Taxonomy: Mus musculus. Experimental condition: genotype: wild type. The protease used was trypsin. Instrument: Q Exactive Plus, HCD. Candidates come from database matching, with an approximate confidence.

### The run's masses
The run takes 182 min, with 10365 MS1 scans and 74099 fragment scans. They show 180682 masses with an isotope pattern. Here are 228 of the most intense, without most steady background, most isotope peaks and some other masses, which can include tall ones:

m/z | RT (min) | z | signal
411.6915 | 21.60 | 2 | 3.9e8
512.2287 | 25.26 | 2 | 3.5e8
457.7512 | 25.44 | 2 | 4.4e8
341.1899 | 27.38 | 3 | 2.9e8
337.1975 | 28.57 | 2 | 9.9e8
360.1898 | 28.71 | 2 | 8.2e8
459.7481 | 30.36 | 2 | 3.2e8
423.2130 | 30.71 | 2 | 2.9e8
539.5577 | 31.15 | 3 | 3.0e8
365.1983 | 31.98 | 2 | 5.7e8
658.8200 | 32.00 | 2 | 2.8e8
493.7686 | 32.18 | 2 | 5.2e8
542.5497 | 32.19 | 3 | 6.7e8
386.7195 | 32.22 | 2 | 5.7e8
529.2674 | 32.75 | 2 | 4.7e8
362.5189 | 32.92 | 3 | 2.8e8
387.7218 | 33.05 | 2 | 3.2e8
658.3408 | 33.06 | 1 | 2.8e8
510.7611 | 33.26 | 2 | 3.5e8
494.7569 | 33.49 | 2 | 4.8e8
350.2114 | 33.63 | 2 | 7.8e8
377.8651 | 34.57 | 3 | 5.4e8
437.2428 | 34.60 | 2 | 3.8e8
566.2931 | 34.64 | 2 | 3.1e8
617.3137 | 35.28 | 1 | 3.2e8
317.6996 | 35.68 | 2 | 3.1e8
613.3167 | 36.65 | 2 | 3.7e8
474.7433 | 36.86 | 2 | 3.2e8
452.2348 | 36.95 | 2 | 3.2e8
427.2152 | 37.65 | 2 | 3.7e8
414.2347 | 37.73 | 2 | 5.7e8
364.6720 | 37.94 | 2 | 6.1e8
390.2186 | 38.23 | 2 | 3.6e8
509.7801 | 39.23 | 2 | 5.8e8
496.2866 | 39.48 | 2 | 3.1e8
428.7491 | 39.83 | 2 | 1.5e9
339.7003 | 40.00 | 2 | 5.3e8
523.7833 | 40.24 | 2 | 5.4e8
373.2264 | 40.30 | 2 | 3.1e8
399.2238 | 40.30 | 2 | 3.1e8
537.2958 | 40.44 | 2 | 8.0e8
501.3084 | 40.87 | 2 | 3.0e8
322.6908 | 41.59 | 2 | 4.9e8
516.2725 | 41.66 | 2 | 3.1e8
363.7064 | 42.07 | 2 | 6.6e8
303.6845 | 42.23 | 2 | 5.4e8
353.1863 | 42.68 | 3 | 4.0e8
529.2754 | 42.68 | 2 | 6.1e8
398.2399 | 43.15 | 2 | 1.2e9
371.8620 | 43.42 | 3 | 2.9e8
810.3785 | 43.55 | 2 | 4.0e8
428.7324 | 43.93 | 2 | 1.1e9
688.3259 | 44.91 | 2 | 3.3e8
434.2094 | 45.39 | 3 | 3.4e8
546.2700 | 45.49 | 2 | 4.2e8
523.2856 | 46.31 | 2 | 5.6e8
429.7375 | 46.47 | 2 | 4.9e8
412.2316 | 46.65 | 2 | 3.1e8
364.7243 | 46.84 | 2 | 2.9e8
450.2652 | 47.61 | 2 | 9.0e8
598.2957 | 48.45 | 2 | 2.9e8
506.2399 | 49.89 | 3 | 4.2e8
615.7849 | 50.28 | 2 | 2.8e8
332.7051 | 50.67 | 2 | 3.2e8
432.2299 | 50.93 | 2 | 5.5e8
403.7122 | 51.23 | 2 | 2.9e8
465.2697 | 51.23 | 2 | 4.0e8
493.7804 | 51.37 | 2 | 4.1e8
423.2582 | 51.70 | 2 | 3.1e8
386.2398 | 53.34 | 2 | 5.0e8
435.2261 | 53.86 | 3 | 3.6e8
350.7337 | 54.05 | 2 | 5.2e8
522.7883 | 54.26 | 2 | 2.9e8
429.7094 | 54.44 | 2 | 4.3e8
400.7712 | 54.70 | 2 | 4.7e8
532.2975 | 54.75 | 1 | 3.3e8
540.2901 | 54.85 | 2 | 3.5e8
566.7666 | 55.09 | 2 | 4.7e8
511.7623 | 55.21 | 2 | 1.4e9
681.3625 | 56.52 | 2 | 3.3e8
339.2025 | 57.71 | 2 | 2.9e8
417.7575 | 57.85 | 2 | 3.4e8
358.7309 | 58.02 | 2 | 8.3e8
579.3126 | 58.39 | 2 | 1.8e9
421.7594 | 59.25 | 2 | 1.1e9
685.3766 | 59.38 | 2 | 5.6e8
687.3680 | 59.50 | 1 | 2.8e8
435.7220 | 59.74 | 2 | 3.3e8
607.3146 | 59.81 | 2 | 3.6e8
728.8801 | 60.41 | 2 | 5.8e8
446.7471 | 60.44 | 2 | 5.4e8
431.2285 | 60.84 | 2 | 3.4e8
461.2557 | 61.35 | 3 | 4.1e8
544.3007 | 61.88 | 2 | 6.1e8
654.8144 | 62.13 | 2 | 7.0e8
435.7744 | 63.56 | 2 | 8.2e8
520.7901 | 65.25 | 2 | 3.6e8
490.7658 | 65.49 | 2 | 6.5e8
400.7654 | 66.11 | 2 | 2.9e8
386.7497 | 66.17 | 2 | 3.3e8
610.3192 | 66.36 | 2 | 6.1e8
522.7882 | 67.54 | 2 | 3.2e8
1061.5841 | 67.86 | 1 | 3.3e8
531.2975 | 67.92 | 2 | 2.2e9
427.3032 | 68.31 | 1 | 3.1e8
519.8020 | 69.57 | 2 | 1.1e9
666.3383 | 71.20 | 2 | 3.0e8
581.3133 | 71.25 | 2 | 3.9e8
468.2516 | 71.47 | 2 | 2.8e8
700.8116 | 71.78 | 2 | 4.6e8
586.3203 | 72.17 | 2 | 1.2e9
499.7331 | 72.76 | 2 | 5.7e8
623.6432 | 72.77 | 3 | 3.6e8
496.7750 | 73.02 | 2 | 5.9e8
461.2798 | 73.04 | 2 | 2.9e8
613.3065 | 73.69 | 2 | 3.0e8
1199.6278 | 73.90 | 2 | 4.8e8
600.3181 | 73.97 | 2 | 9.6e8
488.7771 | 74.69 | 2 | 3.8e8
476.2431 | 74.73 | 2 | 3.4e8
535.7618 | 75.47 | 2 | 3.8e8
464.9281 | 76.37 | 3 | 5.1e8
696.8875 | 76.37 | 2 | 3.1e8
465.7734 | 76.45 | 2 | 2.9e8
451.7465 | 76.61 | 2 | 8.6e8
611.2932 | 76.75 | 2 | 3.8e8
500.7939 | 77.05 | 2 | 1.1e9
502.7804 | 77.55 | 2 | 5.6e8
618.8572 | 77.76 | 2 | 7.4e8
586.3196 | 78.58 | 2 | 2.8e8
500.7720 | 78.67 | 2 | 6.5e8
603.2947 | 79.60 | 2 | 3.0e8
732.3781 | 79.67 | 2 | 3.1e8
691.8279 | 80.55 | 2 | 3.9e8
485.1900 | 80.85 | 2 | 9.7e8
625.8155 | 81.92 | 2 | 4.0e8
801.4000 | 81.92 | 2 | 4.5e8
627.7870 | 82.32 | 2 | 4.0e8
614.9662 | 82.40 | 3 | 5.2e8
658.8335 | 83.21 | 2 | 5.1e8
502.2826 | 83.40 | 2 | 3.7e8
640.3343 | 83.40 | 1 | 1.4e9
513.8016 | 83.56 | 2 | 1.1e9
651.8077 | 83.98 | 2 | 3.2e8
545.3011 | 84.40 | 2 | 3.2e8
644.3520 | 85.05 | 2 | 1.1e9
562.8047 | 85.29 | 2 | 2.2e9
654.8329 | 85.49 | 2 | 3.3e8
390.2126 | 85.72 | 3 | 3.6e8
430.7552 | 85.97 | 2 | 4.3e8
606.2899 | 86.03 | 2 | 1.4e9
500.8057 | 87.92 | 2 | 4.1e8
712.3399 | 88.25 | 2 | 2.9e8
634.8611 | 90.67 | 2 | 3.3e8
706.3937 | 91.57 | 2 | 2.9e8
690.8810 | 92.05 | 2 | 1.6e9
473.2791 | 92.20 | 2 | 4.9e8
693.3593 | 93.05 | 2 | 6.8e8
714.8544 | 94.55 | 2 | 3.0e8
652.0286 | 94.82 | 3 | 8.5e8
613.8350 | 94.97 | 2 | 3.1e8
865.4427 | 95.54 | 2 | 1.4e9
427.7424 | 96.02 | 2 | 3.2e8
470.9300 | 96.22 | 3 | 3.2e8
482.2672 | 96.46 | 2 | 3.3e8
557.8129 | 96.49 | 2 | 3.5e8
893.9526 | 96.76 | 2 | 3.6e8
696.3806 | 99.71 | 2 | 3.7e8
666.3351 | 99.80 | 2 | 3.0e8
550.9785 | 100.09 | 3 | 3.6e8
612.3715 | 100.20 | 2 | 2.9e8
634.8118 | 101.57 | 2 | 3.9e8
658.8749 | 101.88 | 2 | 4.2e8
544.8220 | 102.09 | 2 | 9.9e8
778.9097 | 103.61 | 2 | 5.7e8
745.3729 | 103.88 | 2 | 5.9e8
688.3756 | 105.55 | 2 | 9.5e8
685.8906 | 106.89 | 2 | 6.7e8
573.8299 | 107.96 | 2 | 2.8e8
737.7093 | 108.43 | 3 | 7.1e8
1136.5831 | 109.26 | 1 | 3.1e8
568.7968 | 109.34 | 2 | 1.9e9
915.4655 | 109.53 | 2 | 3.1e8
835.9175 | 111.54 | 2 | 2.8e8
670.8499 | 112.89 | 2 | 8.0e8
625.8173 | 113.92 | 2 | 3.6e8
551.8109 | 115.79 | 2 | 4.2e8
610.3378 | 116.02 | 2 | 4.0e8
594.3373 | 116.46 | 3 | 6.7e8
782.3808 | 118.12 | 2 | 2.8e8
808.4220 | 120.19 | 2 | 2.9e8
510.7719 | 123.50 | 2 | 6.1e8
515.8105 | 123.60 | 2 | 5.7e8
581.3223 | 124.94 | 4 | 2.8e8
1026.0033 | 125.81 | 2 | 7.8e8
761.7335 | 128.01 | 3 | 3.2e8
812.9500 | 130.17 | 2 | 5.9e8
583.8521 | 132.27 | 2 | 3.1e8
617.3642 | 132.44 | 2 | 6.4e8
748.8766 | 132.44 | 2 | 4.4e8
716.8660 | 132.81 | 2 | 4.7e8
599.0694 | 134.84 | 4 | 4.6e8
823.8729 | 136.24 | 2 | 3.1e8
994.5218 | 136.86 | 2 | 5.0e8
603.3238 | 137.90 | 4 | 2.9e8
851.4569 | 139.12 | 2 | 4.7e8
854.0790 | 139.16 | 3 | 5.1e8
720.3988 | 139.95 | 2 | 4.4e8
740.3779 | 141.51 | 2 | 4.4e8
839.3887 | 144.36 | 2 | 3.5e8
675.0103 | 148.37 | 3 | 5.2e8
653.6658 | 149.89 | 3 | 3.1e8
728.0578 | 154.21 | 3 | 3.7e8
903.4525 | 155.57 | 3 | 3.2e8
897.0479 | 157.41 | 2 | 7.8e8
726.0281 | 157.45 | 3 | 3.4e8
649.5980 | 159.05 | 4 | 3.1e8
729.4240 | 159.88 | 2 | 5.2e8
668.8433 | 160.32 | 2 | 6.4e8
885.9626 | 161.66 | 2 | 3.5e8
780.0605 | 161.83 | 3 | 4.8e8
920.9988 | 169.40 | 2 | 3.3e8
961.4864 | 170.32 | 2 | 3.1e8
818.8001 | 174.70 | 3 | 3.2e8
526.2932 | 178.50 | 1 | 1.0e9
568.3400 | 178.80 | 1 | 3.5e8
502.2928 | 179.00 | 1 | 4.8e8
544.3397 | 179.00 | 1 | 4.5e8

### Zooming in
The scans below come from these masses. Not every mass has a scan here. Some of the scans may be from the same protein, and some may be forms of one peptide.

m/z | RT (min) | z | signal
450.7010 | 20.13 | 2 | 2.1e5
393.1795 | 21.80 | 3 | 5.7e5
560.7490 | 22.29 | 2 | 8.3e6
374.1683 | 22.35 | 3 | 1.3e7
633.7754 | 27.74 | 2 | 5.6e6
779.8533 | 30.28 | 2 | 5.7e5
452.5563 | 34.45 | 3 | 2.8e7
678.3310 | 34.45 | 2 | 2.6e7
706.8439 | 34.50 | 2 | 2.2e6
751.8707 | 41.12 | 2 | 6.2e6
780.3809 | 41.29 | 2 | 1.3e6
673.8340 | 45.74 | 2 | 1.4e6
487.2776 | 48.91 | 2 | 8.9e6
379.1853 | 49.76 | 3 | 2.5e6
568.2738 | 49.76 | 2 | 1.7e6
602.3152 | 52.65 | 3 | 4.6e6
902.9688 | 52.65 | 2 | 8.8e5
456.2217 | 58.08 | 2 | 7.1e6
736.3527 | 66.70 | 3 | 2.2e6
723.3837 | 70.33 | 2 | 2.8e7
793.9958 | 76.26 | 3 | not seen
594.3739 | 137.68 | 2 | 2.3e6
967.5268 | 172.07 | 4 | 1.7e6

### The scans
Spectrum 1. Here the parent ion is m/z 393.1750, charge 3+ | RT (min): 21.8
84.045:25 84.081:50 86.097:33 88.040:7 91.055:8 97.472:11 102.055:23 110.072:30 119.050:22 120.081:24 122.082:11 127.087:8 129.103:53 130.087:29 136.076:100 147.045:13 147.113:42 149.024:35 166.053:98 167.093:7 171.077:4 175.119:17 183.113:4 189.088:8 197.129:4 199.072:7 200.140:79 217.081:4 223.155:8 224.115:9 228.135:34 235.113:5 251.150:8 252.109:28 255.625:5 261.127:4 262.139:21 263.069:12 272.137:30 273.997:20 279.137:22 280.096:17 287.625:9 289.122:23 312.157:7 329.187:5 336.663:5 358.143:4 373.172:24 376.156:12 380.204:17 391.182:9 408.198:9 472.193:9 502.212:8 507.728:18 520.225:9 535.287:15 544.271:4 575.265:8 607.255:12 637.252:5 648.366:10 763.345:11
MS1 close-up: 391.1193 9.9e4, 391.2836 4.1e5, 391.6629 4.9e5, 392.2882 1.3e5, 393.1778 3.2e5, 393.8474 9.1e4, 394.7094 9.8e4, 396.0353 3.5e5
Suggested sequence: YGH(cam)GVSEEDK
Confidence in the match: possible
Competing matches: (cam)-YGHGVSEEDK [unlikely]
The fragments leave the site open.
Protein: Contactin-1 (Cntn1, P12960), if the peptide is right
Matched peaks under the best match:
y1	147.113
y2	262.139
y3	391.182
y4	520.225
y5	607.255
y7	763.345
y9²⁺	507.728
b4	472.193
y1-H2O	129.103
y1-NH3	130.087
y3-H2O	373.172
y4-H2O	502.212
internal-GH(cam)GV	408.198
Imm-E-H2O	84.045
Imm-K-NH3	84.081
Imm-D	88.040
Imm-E	102.055
Imm-H	110.072
Imm-Y	136.076

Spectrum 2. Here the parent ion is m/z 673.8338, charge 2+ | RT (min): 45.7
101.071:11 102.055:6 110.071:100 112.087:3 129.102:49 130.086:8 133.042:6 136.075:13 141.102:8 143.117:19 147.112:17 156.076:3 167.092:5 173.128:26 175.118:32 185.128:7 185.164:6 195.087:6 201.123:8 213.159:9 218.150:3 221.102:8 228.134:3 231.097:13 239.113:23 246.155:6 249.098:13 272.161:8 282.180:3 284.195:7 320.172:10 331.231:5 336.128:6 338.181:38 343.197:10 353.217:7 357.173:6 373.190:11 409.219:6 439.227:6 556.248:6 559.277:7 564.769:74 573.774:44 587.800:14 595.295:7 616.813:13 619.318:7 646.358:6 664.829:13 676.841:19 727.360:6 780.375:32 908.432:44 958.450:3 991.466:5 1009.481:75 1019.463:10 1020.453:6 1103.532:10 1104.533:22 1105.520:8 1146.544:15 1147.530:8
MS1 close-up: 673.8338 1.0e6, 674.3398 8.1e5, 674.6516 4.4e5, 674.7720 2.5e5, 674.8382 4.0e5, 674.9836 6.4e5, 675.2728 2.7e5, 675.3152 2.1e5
Suggested sequence: TVHTQGQWAYR
Confidence in the match: confident
Competing matches: none found
Protein: Disks large-associated protein 3 (Dlgap3, Q6PFD5)
Matched peaks:
y1	175.118
y3	409.219
y4	595.295
y6	780.375
y7	908.432
y9	1146.544
y9²⁺	573.774
b2	201.123
b3	338.181
b4	439.227
b9	1009.481
y9-H2O²⁺	564.769
b3-H2O	320.172
b9-H2O	991.466
a2	173.128
prec-H2O²⁺	664.829
internal-HT-H2O	221.102
internal-HT	239.113
Imm-Q	101.071
Imm-H	110.071
Imm-R-NH3	112.087
Imm-Y	136.075

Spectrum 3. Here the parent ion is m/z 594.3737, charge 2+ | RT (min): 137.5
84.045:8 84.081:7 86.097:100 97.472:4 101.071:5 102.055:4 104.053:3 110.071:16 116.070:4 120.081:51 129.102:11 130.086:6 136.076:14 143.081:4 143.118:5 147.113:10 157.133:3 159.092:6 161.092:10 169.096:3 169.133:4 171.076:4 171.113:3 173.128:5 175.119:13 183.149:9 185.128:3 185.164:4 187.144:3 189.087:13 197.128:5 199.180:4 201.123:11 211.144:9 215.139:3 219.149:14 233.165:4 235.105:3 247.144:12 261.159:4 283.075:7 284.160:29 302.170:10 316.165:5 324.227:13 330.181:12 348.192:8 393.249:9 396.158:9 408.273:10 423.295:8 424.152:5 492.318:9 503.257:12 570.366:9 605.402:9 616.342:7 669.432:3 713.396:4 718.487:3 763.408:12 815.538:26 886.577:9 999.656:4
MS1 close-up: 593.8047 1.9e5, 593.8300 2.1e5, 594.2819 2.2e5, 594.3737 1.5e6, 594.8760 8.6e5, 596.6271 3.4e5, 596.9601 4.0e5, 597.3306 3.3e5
Suggested sequence: TSLAPIIVFVK
Confidence in the match: confident
Competing matches: none found
Protein: Voltage-dependent L-type calcium channel subunit beta-3 (Cacnb3, P54285)
Matched peaks:
y1	147.113
y3	393.249
y4	492.318
y5	605.402
y6	718.487
y7	815.538
y7²⁺	408.273
y8	886.577
y9	999.656
b2	189.087
b3	302.170
y1-H2O	129.102
y1-NH3	130.086
b2-H2O	171.076
b3-H2O	284.160
a2	161.092
internal-LA-CO	157.133
internal-AP	169.096
internal-SL-CO	173.128
internal-PI-CO	183.149
internal-LA	185.128
internal-SL	201.123
internal-PI	211.144
internal-VF-CO	219.149
internal-VF	247.144
internal-PII	324.227
internal-PIIV	423.295
internal-PIIVF	570.366
internal-PIIVFV	669.432
Imm-K-NH3	84.081
Imm-L/I	86.097
Imm-F	120.081

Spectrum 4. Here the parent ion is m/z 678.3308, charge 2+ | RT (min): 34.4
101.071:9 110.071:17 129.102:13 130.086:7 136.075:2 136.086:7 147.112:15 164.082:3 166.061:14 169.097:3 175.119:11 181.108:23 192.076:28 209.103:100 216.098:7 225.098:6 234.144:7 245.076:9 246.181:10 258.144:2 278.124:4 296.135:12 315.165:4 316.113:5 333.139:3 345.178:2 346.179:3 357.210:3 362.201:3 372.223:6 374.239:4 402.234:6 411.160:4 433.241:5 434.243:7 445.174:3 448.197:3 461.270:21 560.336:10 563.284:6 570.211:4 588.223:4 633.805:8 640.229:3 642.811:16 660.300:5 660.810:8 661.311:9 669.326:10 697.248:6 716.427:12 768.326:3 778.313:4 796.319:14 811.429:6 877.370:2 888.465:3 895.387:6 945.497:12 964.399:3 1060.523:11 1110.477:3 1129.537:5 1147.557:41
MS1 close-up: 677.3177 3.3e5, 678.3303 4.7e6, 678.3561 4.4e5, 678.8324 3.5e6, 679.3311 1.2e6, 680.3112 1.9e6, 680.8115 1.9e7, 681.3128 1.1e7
Suggested sequence: AHSDGGDGVVSQVK
Confidence in the match: confident
Competing matches: none found
Protein: Contactin-1 (Cntn1, P12960)
Matched peaks:
y1	147.112
y2	246.181
y3	374.239
y4	461.270
y5	560.336
y7	716.427
y10	945.497
y11	1060.523
y12	1147.557
y13²⁺	642.811
b2	209.103
b3	296.135
b4	411.160
b7	640.229
b8	697.248
b9	796.319
b10	895.387
b10²⁺	448.197
b12	1110.477
y1-H2O	129.102
y1-NH3	130.086
y3-NH3	357.210
y12-H2O	1129.537
y13-H2O²⁺	633.805
b3-H2O	278.124
b9-H2O	778.313
b10-H2O	877.370
a2	181.108
a9	768.326
prec-H2O²⁺	669.326
internal-SQ	216.098
internal-HS	225.098
internal-VSQ	315.165
Imm-Q	101.071
Imm-H	110.071

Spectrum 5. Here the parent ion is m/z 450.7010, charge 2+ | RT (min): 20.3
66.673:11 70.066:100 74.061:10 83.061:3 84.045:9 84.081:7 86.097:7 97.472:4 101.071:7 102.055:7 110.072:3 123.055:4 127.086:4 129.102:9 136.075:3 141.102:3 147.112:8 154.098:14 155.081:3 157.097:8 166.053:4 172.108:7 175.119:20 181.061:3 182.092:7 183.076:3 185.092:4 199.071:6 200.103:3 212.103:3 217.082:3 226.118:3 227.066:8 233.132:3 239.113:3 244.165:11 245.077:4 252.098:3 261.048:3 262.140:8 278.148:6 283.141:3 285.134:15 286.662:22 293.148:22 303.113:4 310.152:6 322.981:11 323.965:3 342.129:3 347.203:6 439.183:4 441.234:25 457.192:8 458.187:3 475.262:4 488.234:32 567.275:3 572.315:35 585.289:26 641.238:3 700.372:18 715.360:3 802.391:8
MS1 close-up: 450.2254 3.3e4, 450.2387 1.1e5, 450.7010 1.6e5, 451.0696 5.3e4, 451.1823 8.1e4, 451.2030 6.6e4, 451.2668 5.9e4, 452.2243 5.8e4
Suggested sequence: EDAPPEDK
Confidence in the match: probable
Competing matches: none found
Protein: Phosphatidate cytidylyltransferase 2 (Cds2, Q99L43)
Matched peaks:
y1	147.112
y2	262.140
y4	488.234
y5	585.289
y5²⁺	293.148
b2	245.077
y1-H2O	129.102
y5-H2O	567.275
b2-H2O	227.066
a1	102.055
a2	217.082
internal-PED	342.129
internal-PPED	439.183
Imm-P	70.066
Imm-E-H2O	84.045
Imm-K-NH3	84.081
Likely co-fragmented peptide: QAGAPQATR [z=2] - y1 175.119, b2 200.103, y3 347.203, y4 475.262, y5 572.315, y7 700.372

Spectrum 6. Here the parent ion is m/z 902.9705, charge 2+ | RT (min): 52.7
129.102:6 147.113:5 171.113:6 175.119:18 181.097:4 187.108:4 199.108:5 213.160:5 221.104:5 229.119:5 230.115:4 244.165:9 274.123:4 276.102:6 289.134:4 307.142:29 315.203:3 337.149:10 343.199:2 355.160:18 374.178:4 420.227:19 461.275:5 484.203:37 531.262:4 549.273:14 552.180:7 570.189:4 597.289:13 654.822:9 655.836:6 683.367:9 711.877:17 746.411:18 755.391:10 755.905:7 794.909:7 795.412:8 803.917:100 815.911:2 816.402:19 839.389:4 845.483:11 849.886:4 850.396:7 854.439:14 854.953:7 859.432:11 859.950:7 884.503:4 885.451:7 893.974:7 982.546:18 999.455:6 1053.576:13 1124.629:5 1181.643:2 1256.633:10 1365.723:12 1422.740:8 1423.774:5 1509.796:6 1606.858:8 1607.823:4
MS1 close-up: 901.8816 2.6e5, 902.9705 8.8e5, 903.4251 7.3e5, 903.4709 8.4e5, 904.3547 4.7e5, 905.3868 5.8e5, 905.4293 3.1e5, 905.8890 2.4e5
Suggested sequence: PTPSGPSGAAHVSGSQIVR
Confidence in the match: confident
Competing matches: none found
Protein: Presequence protease, mitochondrial (Pitrm1, Q8K411)
Matched peaks:
y1	175.119
y7	746.411
y8	845.483
y9	982.546
y10	1053.576
y11	1124.629
y12	1181.643
y14	1365.723
y14²⁺	683.367
y15	1422.740
y15²⁺	711.877
y16	1509.796
y16²⁺	755.391
y17	1606.858
y17²⁺	803.917
y18²⁺	854.439
b2	199.108
b18²⁺	815.911
y17-H2O²⁺	794.909
y17-NH3²⁺	795.412
b2-H2O	181.097
a2	171.113
prec-H2O²⁺	893.974
internal-VS	187.108
internal-IV	213.160

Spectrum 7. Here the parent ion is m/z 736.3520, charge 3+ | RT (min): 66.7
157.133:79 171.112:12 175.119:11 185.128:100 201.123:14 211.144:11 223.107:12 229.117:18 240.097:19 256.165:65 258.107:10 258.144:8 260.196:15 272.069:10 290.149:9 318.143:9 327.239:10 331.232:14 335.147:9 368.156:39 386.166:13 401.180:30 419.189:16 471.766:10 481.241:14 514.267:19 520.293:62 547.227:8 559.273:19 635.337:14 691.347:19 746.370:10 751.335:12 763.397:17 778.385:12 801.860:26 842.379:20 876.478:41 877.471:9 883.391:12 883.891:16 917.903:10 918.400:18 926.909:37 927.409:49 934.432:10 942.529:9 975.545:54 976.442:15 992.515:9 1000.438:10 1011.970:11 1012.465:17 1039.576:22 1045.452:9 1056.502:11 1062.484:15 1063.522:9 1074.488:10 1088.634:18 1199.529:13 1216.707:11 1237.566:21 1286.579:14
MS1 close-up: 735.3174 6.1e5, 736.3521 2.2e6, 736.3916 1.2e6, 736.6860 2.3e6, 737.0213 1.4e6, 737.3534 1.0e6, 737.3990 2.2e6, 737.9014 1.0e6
Suggested sequence: ALAVSYTNTSHQQDAC(cam)EALK
Confidence in the match: confident
Competing matches: none found
Protein: PEX5-related protein (Pex5l, Q8C437)
Matched peaks:
y2	260.196
y3	331.232
y6	691.347
y8	934.432
y9	1062.484
y11	1286.579
y13²⁺	751.335
y14²⁺	801.860
y15²⁺	883.391
y16²⁺	926.909
y17²⁺	976.442
b2	185.128
b3	256.165
y9-NH3	1045.452
y16-H2O²⁺	917.903
y16-NH3²⁺	918.400
a2	157.133
internal-AVS	258.144
y15²⁺+i	883.891
y16²⁺+i	927.409

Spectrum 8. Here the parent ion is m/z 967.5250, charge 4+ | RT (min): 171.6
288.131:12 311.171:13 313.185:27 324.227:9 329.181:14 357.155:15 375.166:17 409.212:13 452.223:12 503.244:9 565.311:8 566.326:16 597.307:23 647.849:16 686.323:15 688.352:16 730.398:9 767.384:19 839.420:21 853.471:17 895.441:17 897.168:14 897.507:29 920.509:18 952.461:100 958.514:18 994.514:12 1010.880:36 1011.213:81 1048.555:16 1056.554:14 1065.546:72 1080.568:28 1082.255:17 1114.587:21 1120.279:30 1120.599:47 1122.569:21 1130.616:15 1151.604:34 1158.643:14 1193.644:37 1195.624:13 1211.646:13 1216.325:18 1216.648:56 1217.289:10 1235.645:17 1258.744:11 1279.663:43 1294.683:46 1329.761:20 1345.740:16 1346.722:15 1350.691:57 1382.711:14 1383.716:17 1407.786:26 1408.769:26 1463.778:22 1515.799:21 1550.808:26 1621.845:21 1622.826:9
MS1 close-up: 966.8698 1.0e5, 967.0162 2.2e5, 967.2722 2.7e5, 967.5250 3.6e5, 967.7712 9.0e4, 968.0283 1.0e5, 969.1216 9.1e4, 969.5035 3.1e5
Suggested sequence: AFSSLNTLPEDLRPIVPLFC(cam)SVLTKLGC(cam)GILNYR via the M+3 peak
Confidence in the match: likely
Competing matches: AFSSLN(deam)TLPEDLRPIVPLFC(cam)SVLTKLGC(cam)GILNYR via the M+2 peak [unlikely]
The extra dalton could be deamidation or an isotope peak.
Protein: Presequence protease, mitochondrial (Pitrm1, Q8K411)
Matched peaks under the best match:
y3	452.223
y4	565.311
y7	895.441
y8	952.461
y9	1065.546
y10	1193.644
y11	1294.683
y11²⁺	647.849
y12	1407.786
y23³⁺	897.168
y26²⁺	1515.799
y26³⁺	1010.880
y27³⁺	1048.555
y28³⁺	1082.255
y29³⁺	1120.279
b3-H2O	288.131
b4-H2O	375.166
internal-LNT-H2O	311.171
internal-LNT	329.181
y23³⁺+i	897.507
y26³⁺+i	1011.213

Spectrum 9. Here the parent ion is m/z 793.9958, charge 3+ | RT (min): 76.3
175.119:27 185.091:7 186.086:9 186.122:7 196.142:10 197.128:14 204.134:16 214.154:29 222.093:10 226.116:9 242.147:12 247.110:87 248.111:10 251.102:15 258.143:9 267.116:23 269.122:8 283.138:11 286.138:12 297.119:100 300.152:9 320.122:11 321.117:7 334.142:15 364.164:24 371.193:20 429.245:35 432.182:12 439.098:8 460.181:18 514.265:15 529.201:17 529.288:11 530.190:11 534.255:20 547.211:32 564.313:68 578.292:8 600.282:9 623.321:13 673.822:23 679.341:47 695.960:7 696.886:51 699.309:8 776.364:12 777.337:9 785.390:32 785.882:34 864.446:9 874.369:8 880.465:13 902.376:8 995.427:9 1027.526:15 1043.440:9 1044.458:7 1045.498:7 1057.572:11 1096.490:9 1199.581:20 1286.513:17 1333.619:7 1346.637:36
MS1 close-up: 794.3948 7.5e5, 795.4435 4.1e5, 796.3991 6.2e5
Suggested sequence: MYPGQGPFDTC(cam)EDC(cam)VGHPQGK
Confidence in the match: probable
Competing matches: none found
Protein: Disks large-associated protein 3 (Dlgap3, Q6PFD5)
Matched peaks:
y2	204.134
y4	429.245
y6	623.321
y11	1286.513
y16²⁺	902.376
y19²⁺	1043.440
y19³⁺	695.960
y2-H2O	186.122
a2	267.116
a3	364.164

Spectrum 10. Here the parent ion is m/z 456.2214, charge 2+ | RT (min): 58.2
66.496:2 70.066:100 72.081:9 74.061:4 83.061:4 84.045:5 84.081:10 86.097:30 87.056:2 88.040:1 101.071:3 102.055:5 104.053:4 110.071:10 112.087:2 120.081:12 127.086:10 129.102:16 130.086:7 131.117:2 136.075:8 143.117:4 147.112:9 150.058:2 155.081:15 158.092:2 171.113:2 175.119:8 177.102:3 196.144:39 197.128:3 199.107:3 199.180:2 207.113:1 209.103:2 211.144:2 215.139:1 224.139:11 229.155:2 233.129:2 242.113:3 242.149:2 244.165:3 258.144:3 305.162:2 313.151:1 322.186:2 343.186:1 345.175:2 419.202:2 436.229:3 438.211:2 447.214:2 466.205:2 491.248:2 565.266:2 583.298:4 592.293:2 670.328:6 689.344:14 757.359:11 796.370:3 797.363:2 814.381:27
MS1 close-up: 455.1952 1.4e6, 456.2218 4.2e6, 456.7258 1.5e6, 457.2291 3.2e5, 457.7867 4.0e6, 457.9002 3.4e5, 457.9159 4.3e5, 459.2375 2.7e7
Suggested sequence: PGSSFNFR
Confidence in the match: confident
Competing matches: none found
Protein: Disks large-associated protein 3 (Dlgap3, Q6PFD5)
Matched peaks:
y1	175.119
y2	322.186
y3	436.229
y4	583.298
y5	670.328
y6	757.359
y7	814.381
b2	155.081
b3	242.113
y1-NH3	158.092
y2-NH3	305.162
y3-NH3	419.202
y7-H2O	796.370
y7-NH3	797.363
a2	127.086
prec-H2O²⁺	447.214
Imm-P	70.066
Imm-N	87.056
Imm-R-NH3	112.087
Imm-F	120.081

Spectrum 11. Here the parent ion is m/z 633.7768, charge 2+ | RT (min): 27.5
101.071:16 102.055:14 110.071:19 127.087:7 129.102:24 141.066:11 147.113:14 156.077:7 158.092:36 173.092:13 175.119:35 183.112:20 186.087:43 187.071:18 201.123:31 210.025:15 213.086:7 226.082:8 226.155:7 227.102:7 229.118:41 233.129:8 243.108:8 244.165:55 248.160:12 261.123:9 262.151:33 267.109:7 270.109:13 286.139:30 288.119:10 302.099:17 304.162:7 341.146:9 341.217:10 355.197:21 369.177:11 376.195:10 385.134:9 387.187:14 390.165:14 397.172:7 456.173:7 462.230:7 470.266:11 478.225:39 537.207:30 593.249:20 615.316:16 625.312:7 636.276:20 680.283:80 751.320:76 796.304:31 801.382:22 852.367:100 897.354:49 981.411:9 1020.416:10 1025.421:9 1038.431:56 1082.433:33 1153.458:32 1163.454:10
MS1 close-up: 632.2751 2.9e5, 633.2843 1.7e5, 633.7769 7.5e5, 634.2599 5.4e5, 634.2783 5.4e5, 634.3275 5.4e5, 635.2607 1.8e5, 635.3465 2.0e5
Suggested sequence: LDGETASDSESR
Confidence in the match: confident
Competing matches: none found
Protein: Phosphatidate cytidylyltransferase 2 (Cds2, Q99L43)
Matched peaks:
y1	175.119
y2	262.151
y4	478.225
y5	593.249
y6	680.283
y7	751.320
y8	852.367
y9	981.411
y10	1038.431
y11	1153.458
b2	229.118
b3	286.139
y1-NH3	158.092
y10-H2O	1020.416
b4-H2O	397.172
a2	201.123
internal-TA	173.092
internal-GE	187.071
internal-GET-H2O	270.109
internal-GET	288.119
internal-DGE	302.099
Imm-E	102.055

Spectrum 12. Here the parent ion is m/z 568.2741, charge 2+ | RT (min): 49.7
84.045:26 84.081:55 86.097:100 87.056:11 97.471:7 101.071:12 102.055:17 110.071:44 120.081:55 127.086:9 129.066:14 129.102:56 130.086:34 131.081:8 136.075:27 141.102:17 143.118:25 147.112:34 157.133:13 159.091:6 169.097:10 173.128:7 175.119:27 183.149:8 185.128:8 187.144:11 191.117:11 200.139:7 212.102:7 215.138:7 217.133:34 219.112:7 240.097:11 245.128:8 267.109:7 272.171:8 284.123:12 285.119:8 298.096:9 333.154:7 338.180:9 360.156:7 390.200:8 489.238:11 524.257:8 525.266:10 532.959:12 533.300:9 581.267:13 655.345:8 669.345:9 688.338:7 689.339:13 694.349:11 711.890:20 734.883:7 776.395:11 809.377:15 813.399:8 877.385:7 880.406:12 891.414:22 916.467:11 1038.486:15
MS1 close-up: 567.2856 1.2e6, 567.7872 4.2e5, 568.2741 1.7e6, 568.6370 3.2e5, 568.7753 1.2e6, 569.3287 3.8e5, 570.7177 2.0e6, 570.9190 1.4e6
Suggested sequence: PFDGEEWKK
Confidence in the match: confident
Competing matches: none found
Protein: Contactin-1 (Cntn1, P12960)
Matched peaks:
y1	147.112
y6	776.395
y7	891.414
y8	1038.486
b2	245.128
b3	360.156
y1-H2O	129.102
y1-NH3	130.086
a2	217.133
Imm-E-H2O	84.045
Imm-K-NH3	84.081
Imm-E	102.055
Imm-F	120.081
Imm-W	159.091

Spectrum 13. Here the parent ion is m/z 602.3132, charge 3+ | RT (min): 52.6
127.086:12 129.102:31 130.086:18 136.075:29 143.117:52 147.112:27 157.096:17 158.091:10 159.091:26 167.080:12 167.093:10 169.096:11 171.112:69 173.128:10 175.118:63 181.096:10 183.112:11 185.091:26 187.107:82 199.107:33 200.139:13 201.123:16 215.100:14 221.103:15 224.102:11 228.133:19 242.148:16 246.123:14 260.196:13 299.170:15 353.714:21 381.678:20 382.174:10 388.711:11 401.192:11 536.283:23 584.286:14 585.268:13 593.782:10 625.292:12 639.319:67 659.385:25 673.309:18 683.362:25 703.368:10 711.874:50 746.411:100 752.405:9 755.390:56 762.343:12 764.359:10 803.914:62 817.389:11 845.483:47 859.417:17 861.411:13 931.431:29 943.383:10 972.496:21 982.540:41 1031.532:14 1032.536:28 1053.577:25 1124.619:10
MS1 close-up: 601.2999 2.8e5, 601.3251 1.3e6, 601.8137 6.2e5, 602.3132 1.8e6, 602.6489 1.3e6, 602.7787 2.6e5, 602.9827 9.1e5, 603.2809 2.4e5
Same neutral mass as scan 6, in a different charge state and at about the same time. Recurring here: scan 6's y8, y9, y10, y11, y14²⁺, y15²⁺, y16²⁺ and y17²⁺.
Suggested sequence: PTPSGPSGAAHVSGSQIVR
Confidence in the match: confident
Competing matches: none found
Protein: Presequence protease, mitochondrial (Pitrm1, Q8K411)
Matched peaks:
y1	175.118
y6	659.385
y7	746.411
y8	845.483
y9	982.540
y10	1053.577
y11	1124.619
y14²⁺	683.362
y15²⁺	711.874
y16²⁺	755.390
y17²⁺	803.914
y17³⁺	536.283
b2	199.107
y1-NH3	158.091
y15-NH3²⁺	703.368
b2-H2O	181.096
a2	171.112
internal-PS-CO	157.096
internal-PS-H2O	167.080
internal-VS-H2O	169.096
internal-PS	185.091
internal-VS	187.107
internal-QI	242.148

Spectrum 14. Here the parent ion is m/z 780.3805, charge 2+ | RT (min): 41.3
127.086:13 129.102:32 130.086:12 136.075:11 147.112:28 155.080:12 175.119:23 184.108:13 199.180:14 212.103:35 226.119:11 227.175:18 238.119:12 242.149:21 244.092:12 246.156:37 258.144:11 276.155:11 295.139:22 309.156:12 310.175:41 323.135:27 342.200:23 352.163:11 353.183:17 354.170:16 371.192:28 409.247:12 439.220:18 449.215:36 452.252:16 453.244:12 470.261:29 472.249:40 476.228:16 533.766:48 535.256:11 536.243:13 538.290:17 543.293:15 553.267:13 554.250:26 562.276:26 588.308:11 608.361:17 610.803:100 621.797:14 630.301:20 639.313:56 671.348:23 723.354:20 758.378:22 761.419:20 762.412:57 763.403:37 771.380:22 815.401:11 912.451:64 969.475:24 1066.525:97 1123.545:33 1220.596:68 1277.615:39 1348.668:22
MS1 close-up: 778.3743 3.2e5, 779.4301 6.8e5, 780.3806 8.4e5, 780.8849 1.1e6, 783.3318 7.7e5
Suggested sequence: (cam)-GPAGPGPGPGSGAAPEAR
Confidence in the match: possible
Competing matches: none found
Protein: Disks large-associated protein 3 (Dlgap3, Q6PFD5), if the peptide is right
Matched peaks:
y1	175.119
y2	246.156
y4	472.249
y5	543.293
y7	671.348
y8	758.378
y9	815.401
y10	912.451
y11	969.475
y12	1066.525
y12²⁺	533.766
y13	1123.545
y13²⁺	562.276
y14	1220.596
y14²⁺	610.803
y15	1277.615
y15²⁺	639.313
y16	1348.668
y17²⁺	723.354
b2	212.103
y13-H2O²⁺	553.267
b6-H2O	476.228
b8-H2O	630.301
a2	184.108
prec-H2O²⁺	771.380
internal-GP-CO	127.086
internal-GP	155.080
internal-PAG	226.119
internal-GPGP	309.156

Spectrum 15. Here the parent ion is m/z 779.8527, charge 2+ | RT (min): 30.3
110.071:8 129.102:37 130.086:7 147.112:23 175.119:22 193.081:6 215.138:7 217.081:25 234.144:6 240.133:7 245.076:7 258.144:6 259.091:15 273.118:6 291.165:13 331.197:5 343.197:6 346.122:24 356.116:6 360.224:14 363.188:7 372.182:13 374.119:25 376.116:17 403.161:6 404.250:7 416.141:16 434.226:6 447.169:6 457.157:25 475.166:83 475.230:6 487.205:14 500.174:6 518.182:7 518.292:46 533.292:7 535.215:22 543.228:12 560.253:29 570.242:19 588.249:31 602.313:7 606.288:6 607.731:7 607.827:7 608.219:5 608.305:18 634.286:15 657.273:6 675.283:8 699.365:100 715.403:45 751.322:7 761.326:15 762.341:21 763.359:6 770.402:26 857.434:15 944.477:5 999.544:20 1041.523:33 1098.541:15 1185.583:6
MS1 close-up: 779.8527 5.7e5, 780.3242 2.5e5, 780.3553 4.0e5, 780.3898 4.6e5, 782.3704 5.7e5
Suggested sequence: GSGGDSGPSSAPPAASEK
Confidence in the match: confident
Competing matches: none found
Protein: Pannexin-2 (Panx2, Q6IMP4)
Matched peaks:
y1	147.112
y3	363.188
y4	434.226
y6	602.313
y7	699.365
y8	770.402
y9	857.434
y11	1041.523
y12	1098.541
y13	1185.583
b7	518.182
y1-H2O	129.102
y1-NH3	130.086
y2-H2O	258.144
b5-H2O	356.116
b7-H2O	500.174
internal-PAA	240.133

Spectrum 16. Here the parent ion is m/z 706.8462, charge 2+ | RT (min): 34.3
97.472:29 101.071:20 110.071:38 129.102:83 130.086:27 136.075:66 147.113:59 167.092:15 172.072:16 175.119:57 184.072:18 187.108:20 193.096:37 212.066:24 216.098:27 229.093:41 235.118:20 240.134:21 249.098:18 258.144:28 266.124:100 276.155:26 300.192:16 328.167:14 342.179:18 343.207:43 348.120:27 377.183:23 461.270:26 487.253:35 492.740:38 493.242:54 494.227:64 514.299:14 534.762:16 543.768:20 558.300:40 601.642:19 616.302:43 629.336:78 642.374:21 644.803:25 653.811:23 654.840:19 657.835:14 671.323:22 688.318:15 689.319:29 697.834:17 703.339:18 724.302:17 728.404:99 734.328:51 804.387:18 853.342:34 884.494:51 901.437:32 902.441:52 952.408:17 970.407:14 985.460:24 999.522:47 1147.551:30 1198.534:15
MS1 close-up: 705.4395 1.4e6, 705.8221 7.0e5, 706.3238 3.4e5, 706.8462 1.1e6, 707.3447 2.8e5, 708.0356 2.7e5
Suggested sequence: AH(cam)SDGGDGVVSQVK
Confidence in the match: possible
Competing matches: none found
Protein: Contactin-1 (Cntn1, P12960), if the peptide is right
Matched peaks:
y1	147.113
y4	461.270
y12	1147.551
y13²⁺	671.323
b2	266.124
b9	853.342
b10	952.408
y1-H2O	129.102
y1-NH3	130.086
prec-H2O²⁺	697.834
Imm-Q	101.071
Imm-H	110.071

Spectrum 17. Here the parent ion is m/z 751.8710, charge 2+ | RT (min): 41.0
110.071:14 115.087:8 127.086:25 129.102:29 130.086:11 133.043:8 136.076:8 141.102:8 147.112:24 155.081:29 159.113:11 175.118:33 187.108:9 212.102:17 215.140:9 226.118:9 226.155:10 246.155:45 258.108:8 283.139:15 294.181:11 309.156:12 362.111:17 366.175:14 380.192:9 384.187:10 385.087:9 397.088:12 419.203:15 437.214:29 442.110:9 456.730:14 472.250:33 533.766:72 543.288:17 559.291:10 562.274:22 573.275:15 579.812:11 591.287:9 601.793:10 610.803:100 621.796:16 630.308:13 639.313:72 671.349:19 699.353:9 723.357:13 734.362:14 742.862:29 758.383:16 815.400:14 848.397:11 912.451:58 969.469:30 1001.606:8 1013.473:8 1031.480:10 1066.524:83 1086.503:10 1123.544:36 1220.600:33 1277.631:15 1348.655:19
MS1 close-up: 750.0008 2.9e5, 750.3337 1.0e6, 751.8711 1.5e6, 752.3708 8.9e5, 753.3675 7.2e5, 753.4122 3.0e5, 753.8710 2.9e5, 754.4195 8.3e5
Suggested sequence: GPAGPGPGPGSGAAPEAR
Confidence in the match: confident
Competing matches: none found
Protein: Disks large-associated protein 3 (Dlgap3, Q6PFD5)
Matched peaks:
y1	175.118
y2	246.155
y4	472.250
y5	543.288
y7	671.349
y8	758.383
y9	815.400
y10	912.451
y10²⁺	456.730
y11	969.469
y12	1066.524
y12²⁺	533.766
y13	1123.544
y13²⁺	562.274
y14	1220.600
y14²⁺	610.803
y15	1277.631
y15²⁺	639.313
y16	1348.655
y17²⁺	723.357
b2	155.081
b3	226.118
b4	283.139
b5	380.192
b6	437.214
b8	591.287
b14	1031.480
y14-H2O²⁺	601.793
y15-H2O²⁺	630.308
b6-H2O	419.203
b8-H2O	573.275
b14-H2O	1013.473
a2	127.086
prec-H2O²⁺	742.862
internal-GPG	212.102
internal-GPGP	309.156

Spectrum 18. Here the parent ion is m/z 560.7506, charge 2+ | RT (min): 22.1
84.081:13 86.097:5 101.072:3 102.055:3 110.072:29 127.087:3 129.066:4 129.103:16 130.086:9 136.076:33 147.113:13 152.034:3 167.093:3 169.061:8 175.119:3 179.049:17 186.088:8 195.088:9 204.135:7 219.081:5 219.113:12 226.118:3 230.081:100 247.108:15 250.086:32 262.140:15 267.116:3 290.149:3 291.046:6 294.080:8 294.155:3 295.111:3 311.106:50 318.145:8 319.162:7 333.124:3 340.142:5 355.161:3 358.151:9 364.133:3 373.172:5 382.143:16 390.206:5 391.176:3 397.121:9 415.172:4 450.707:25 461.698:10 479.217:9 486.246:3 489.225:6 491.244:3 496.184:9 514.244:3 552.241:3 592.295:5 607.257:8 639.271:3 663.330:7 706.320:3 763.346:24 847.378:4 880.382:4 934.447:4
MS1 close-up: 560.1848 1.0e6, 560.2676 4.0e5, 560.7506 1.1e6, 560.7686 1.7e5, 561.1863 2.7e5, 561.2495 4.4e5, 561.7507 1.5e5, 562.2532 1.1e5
Suggested sequence: YGHGVSEEDK
Confidence in the match: confident
Competing matches: none found
Protein: Contactin-1 (Cntn1, P12960)
Matched peaks:
y1	147.113
y2	262.140
y5	607.257
y6	706.320
y7	763.346
y8²⁺	450.707
y9²⁺	479.217
b3	358.151
b4	415.172
b5	514.244
y1-H2O	129.103
y1-NH3	130.086
y3-H2O	373.172
b3-H2O	340.142
a5	486.246
prec-NH3²⁺	552.241
internal-HGV	294.155
Imm-K-NH3	84.081
Imm-E	102.055
Imm-H	110.072
Imm-Y	136.076

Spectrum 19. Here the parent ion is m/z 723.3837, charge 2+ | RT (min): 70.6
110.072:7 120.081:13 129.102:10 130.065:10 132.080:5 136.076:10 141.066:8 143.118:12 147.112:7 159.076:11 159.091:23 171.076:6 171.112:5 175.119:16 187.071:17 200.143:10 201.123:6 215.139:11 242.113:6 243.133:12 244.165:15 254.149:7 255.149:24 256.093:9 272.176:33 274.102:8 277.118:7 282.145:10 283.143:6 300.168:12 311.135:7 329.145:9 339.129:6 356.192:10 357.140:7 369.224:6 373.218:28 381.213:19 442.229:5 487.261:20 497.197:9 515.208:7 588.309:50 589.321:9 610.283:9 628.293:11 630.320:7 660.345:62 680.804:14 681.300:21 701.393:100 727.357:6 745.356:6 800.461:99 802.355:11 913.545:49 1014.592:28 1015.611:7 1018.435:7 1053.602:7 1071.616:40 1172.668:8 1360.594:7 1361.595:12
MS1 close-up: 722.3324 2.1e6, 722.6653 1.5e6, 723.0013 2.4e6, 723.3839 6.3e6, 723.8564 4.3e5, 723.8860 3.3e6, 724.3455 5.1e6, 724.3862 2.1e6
Suggested sequence: AN(deam)STGTLVITNPTR
Confidence in the match: confident
Competing matches: none found
Protein: Contactin-1 (Cntn1, P12960)
Matched peaks:
y1	175.119
y3	373.218
y4	487.261
y5	588.309
y6	701.393
y7	800.461
y8	913.545
y9	1014.592
y10	1071.616
y11	1172.668
b2	187.071
b3	274.102
y3-NH3	356.192
y10-H2O	1053.602
b3-H2O	256.093
b4-H2O	357.140
b6-H2O	515.208
b7-H2O	628.293
b8-H2O	727.357
a2	159.076
internal-TL	215.139

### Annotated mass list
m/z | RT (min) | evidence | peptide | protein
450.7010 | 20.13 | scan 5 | EDAPPEDK | Cds2
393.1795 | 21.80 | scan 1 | YGH(cam)GVSEEDK (uncertain) | Cntn1, if the peptide is right
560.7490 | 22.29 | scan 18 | YGHGVSEEDK | Cntn1
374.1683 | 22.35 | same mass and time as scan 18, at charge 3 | YGHGVSEEDK | Cntn1
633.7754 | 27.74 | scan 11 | LDGETASDSESR | Cds2
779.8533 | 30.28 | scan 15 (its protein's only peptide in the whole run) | GSGGDSGPSSAPPAASEK | Panx2 (rests on one peptide)
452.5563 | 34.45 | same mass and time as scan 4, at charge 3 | AHSDGGDGVVSQVK | Cntn1
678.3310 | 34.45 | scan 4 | AHSDGGDGVVSQVK | Cntn1
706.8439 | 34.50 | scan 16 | AH(cam)SDGGDGVVSQVK (only a guess) | Cntn1, if the peptide is right
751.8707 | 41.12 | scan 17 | GPAGPGPGPGSGAAPEAR | Dlgap3
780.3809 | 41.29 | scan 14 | (cam)-GPAGPGPGPGSGAAPEAR (uncertain) | Dlgap3, if the peptide is right
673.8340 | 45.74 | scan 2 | TVHTQGQWAYR | Dlgap3
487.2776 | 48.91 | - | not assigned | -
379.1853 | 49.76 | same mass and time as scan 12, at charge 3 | PFDGEEWKK | Cntn1
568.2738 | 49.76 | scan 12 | PFDGEEWKK | Cntn1
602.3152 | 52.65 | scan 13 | PTPSGPSGAAHVSGSQIVR | Pitrm1
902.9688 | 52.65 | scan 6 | PTPSGPSGAAHVSGSQIVR | Pitrm1
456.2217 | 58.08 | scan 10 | PGSSFNFR | Dlgap3
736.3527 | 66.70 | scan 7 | ALAVSYTNTSHQQDAC(cam)EALK | Pex5l
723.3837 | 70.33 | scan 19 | AN(deam)STGTLVITNPTR | Cntn1
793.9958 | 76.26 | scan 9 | MYPGQGPFDTC(cam)EDC(cam)VGHPQGK | Dlgap3
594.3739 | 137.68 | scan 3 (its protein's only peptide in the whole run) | TSLAPIIVFVK | Cacnb3 (rests on one peptide)
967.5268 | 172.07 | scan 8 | AFSSLNTLPEDLRPIVPLFC(cam)SVLTKLGC(cam)GILNYR via the M+3 peak (uncertain) | Pitrm1

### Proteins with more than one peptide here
- Scans 2, 9, 10 and 17: 4 peptides of Disks large-associated protein 3 (Dlgap3, Q6PFD5). These scans cover residues 93-113, 145-162, 529-536 and 728-738 of its 977 residues. Scan 14 may belong here too.
- Scans 4, 12, 18 and 19: 4 peptides of Contactin-1 (Cntn1, P12960). These scans cover residues 28-37, 493-506, 750-758 and 980-993 of its 1020 residues. Scans 1 and 16 may belong here too.
- Scans 5 and 11: 2 peptides of Phosphatidate cytidylyltransferase 2 (Cds2, Q99L43). These scans cover residues 11-18 and 26-37 of its 444 residues.
- Scans 6, 8 and 13: 2 peptides of Presequence protease, mitochondrial (Pitrm1, Q8K411). These scans cover residues 600-633 and 821-839 of its 1036 residues.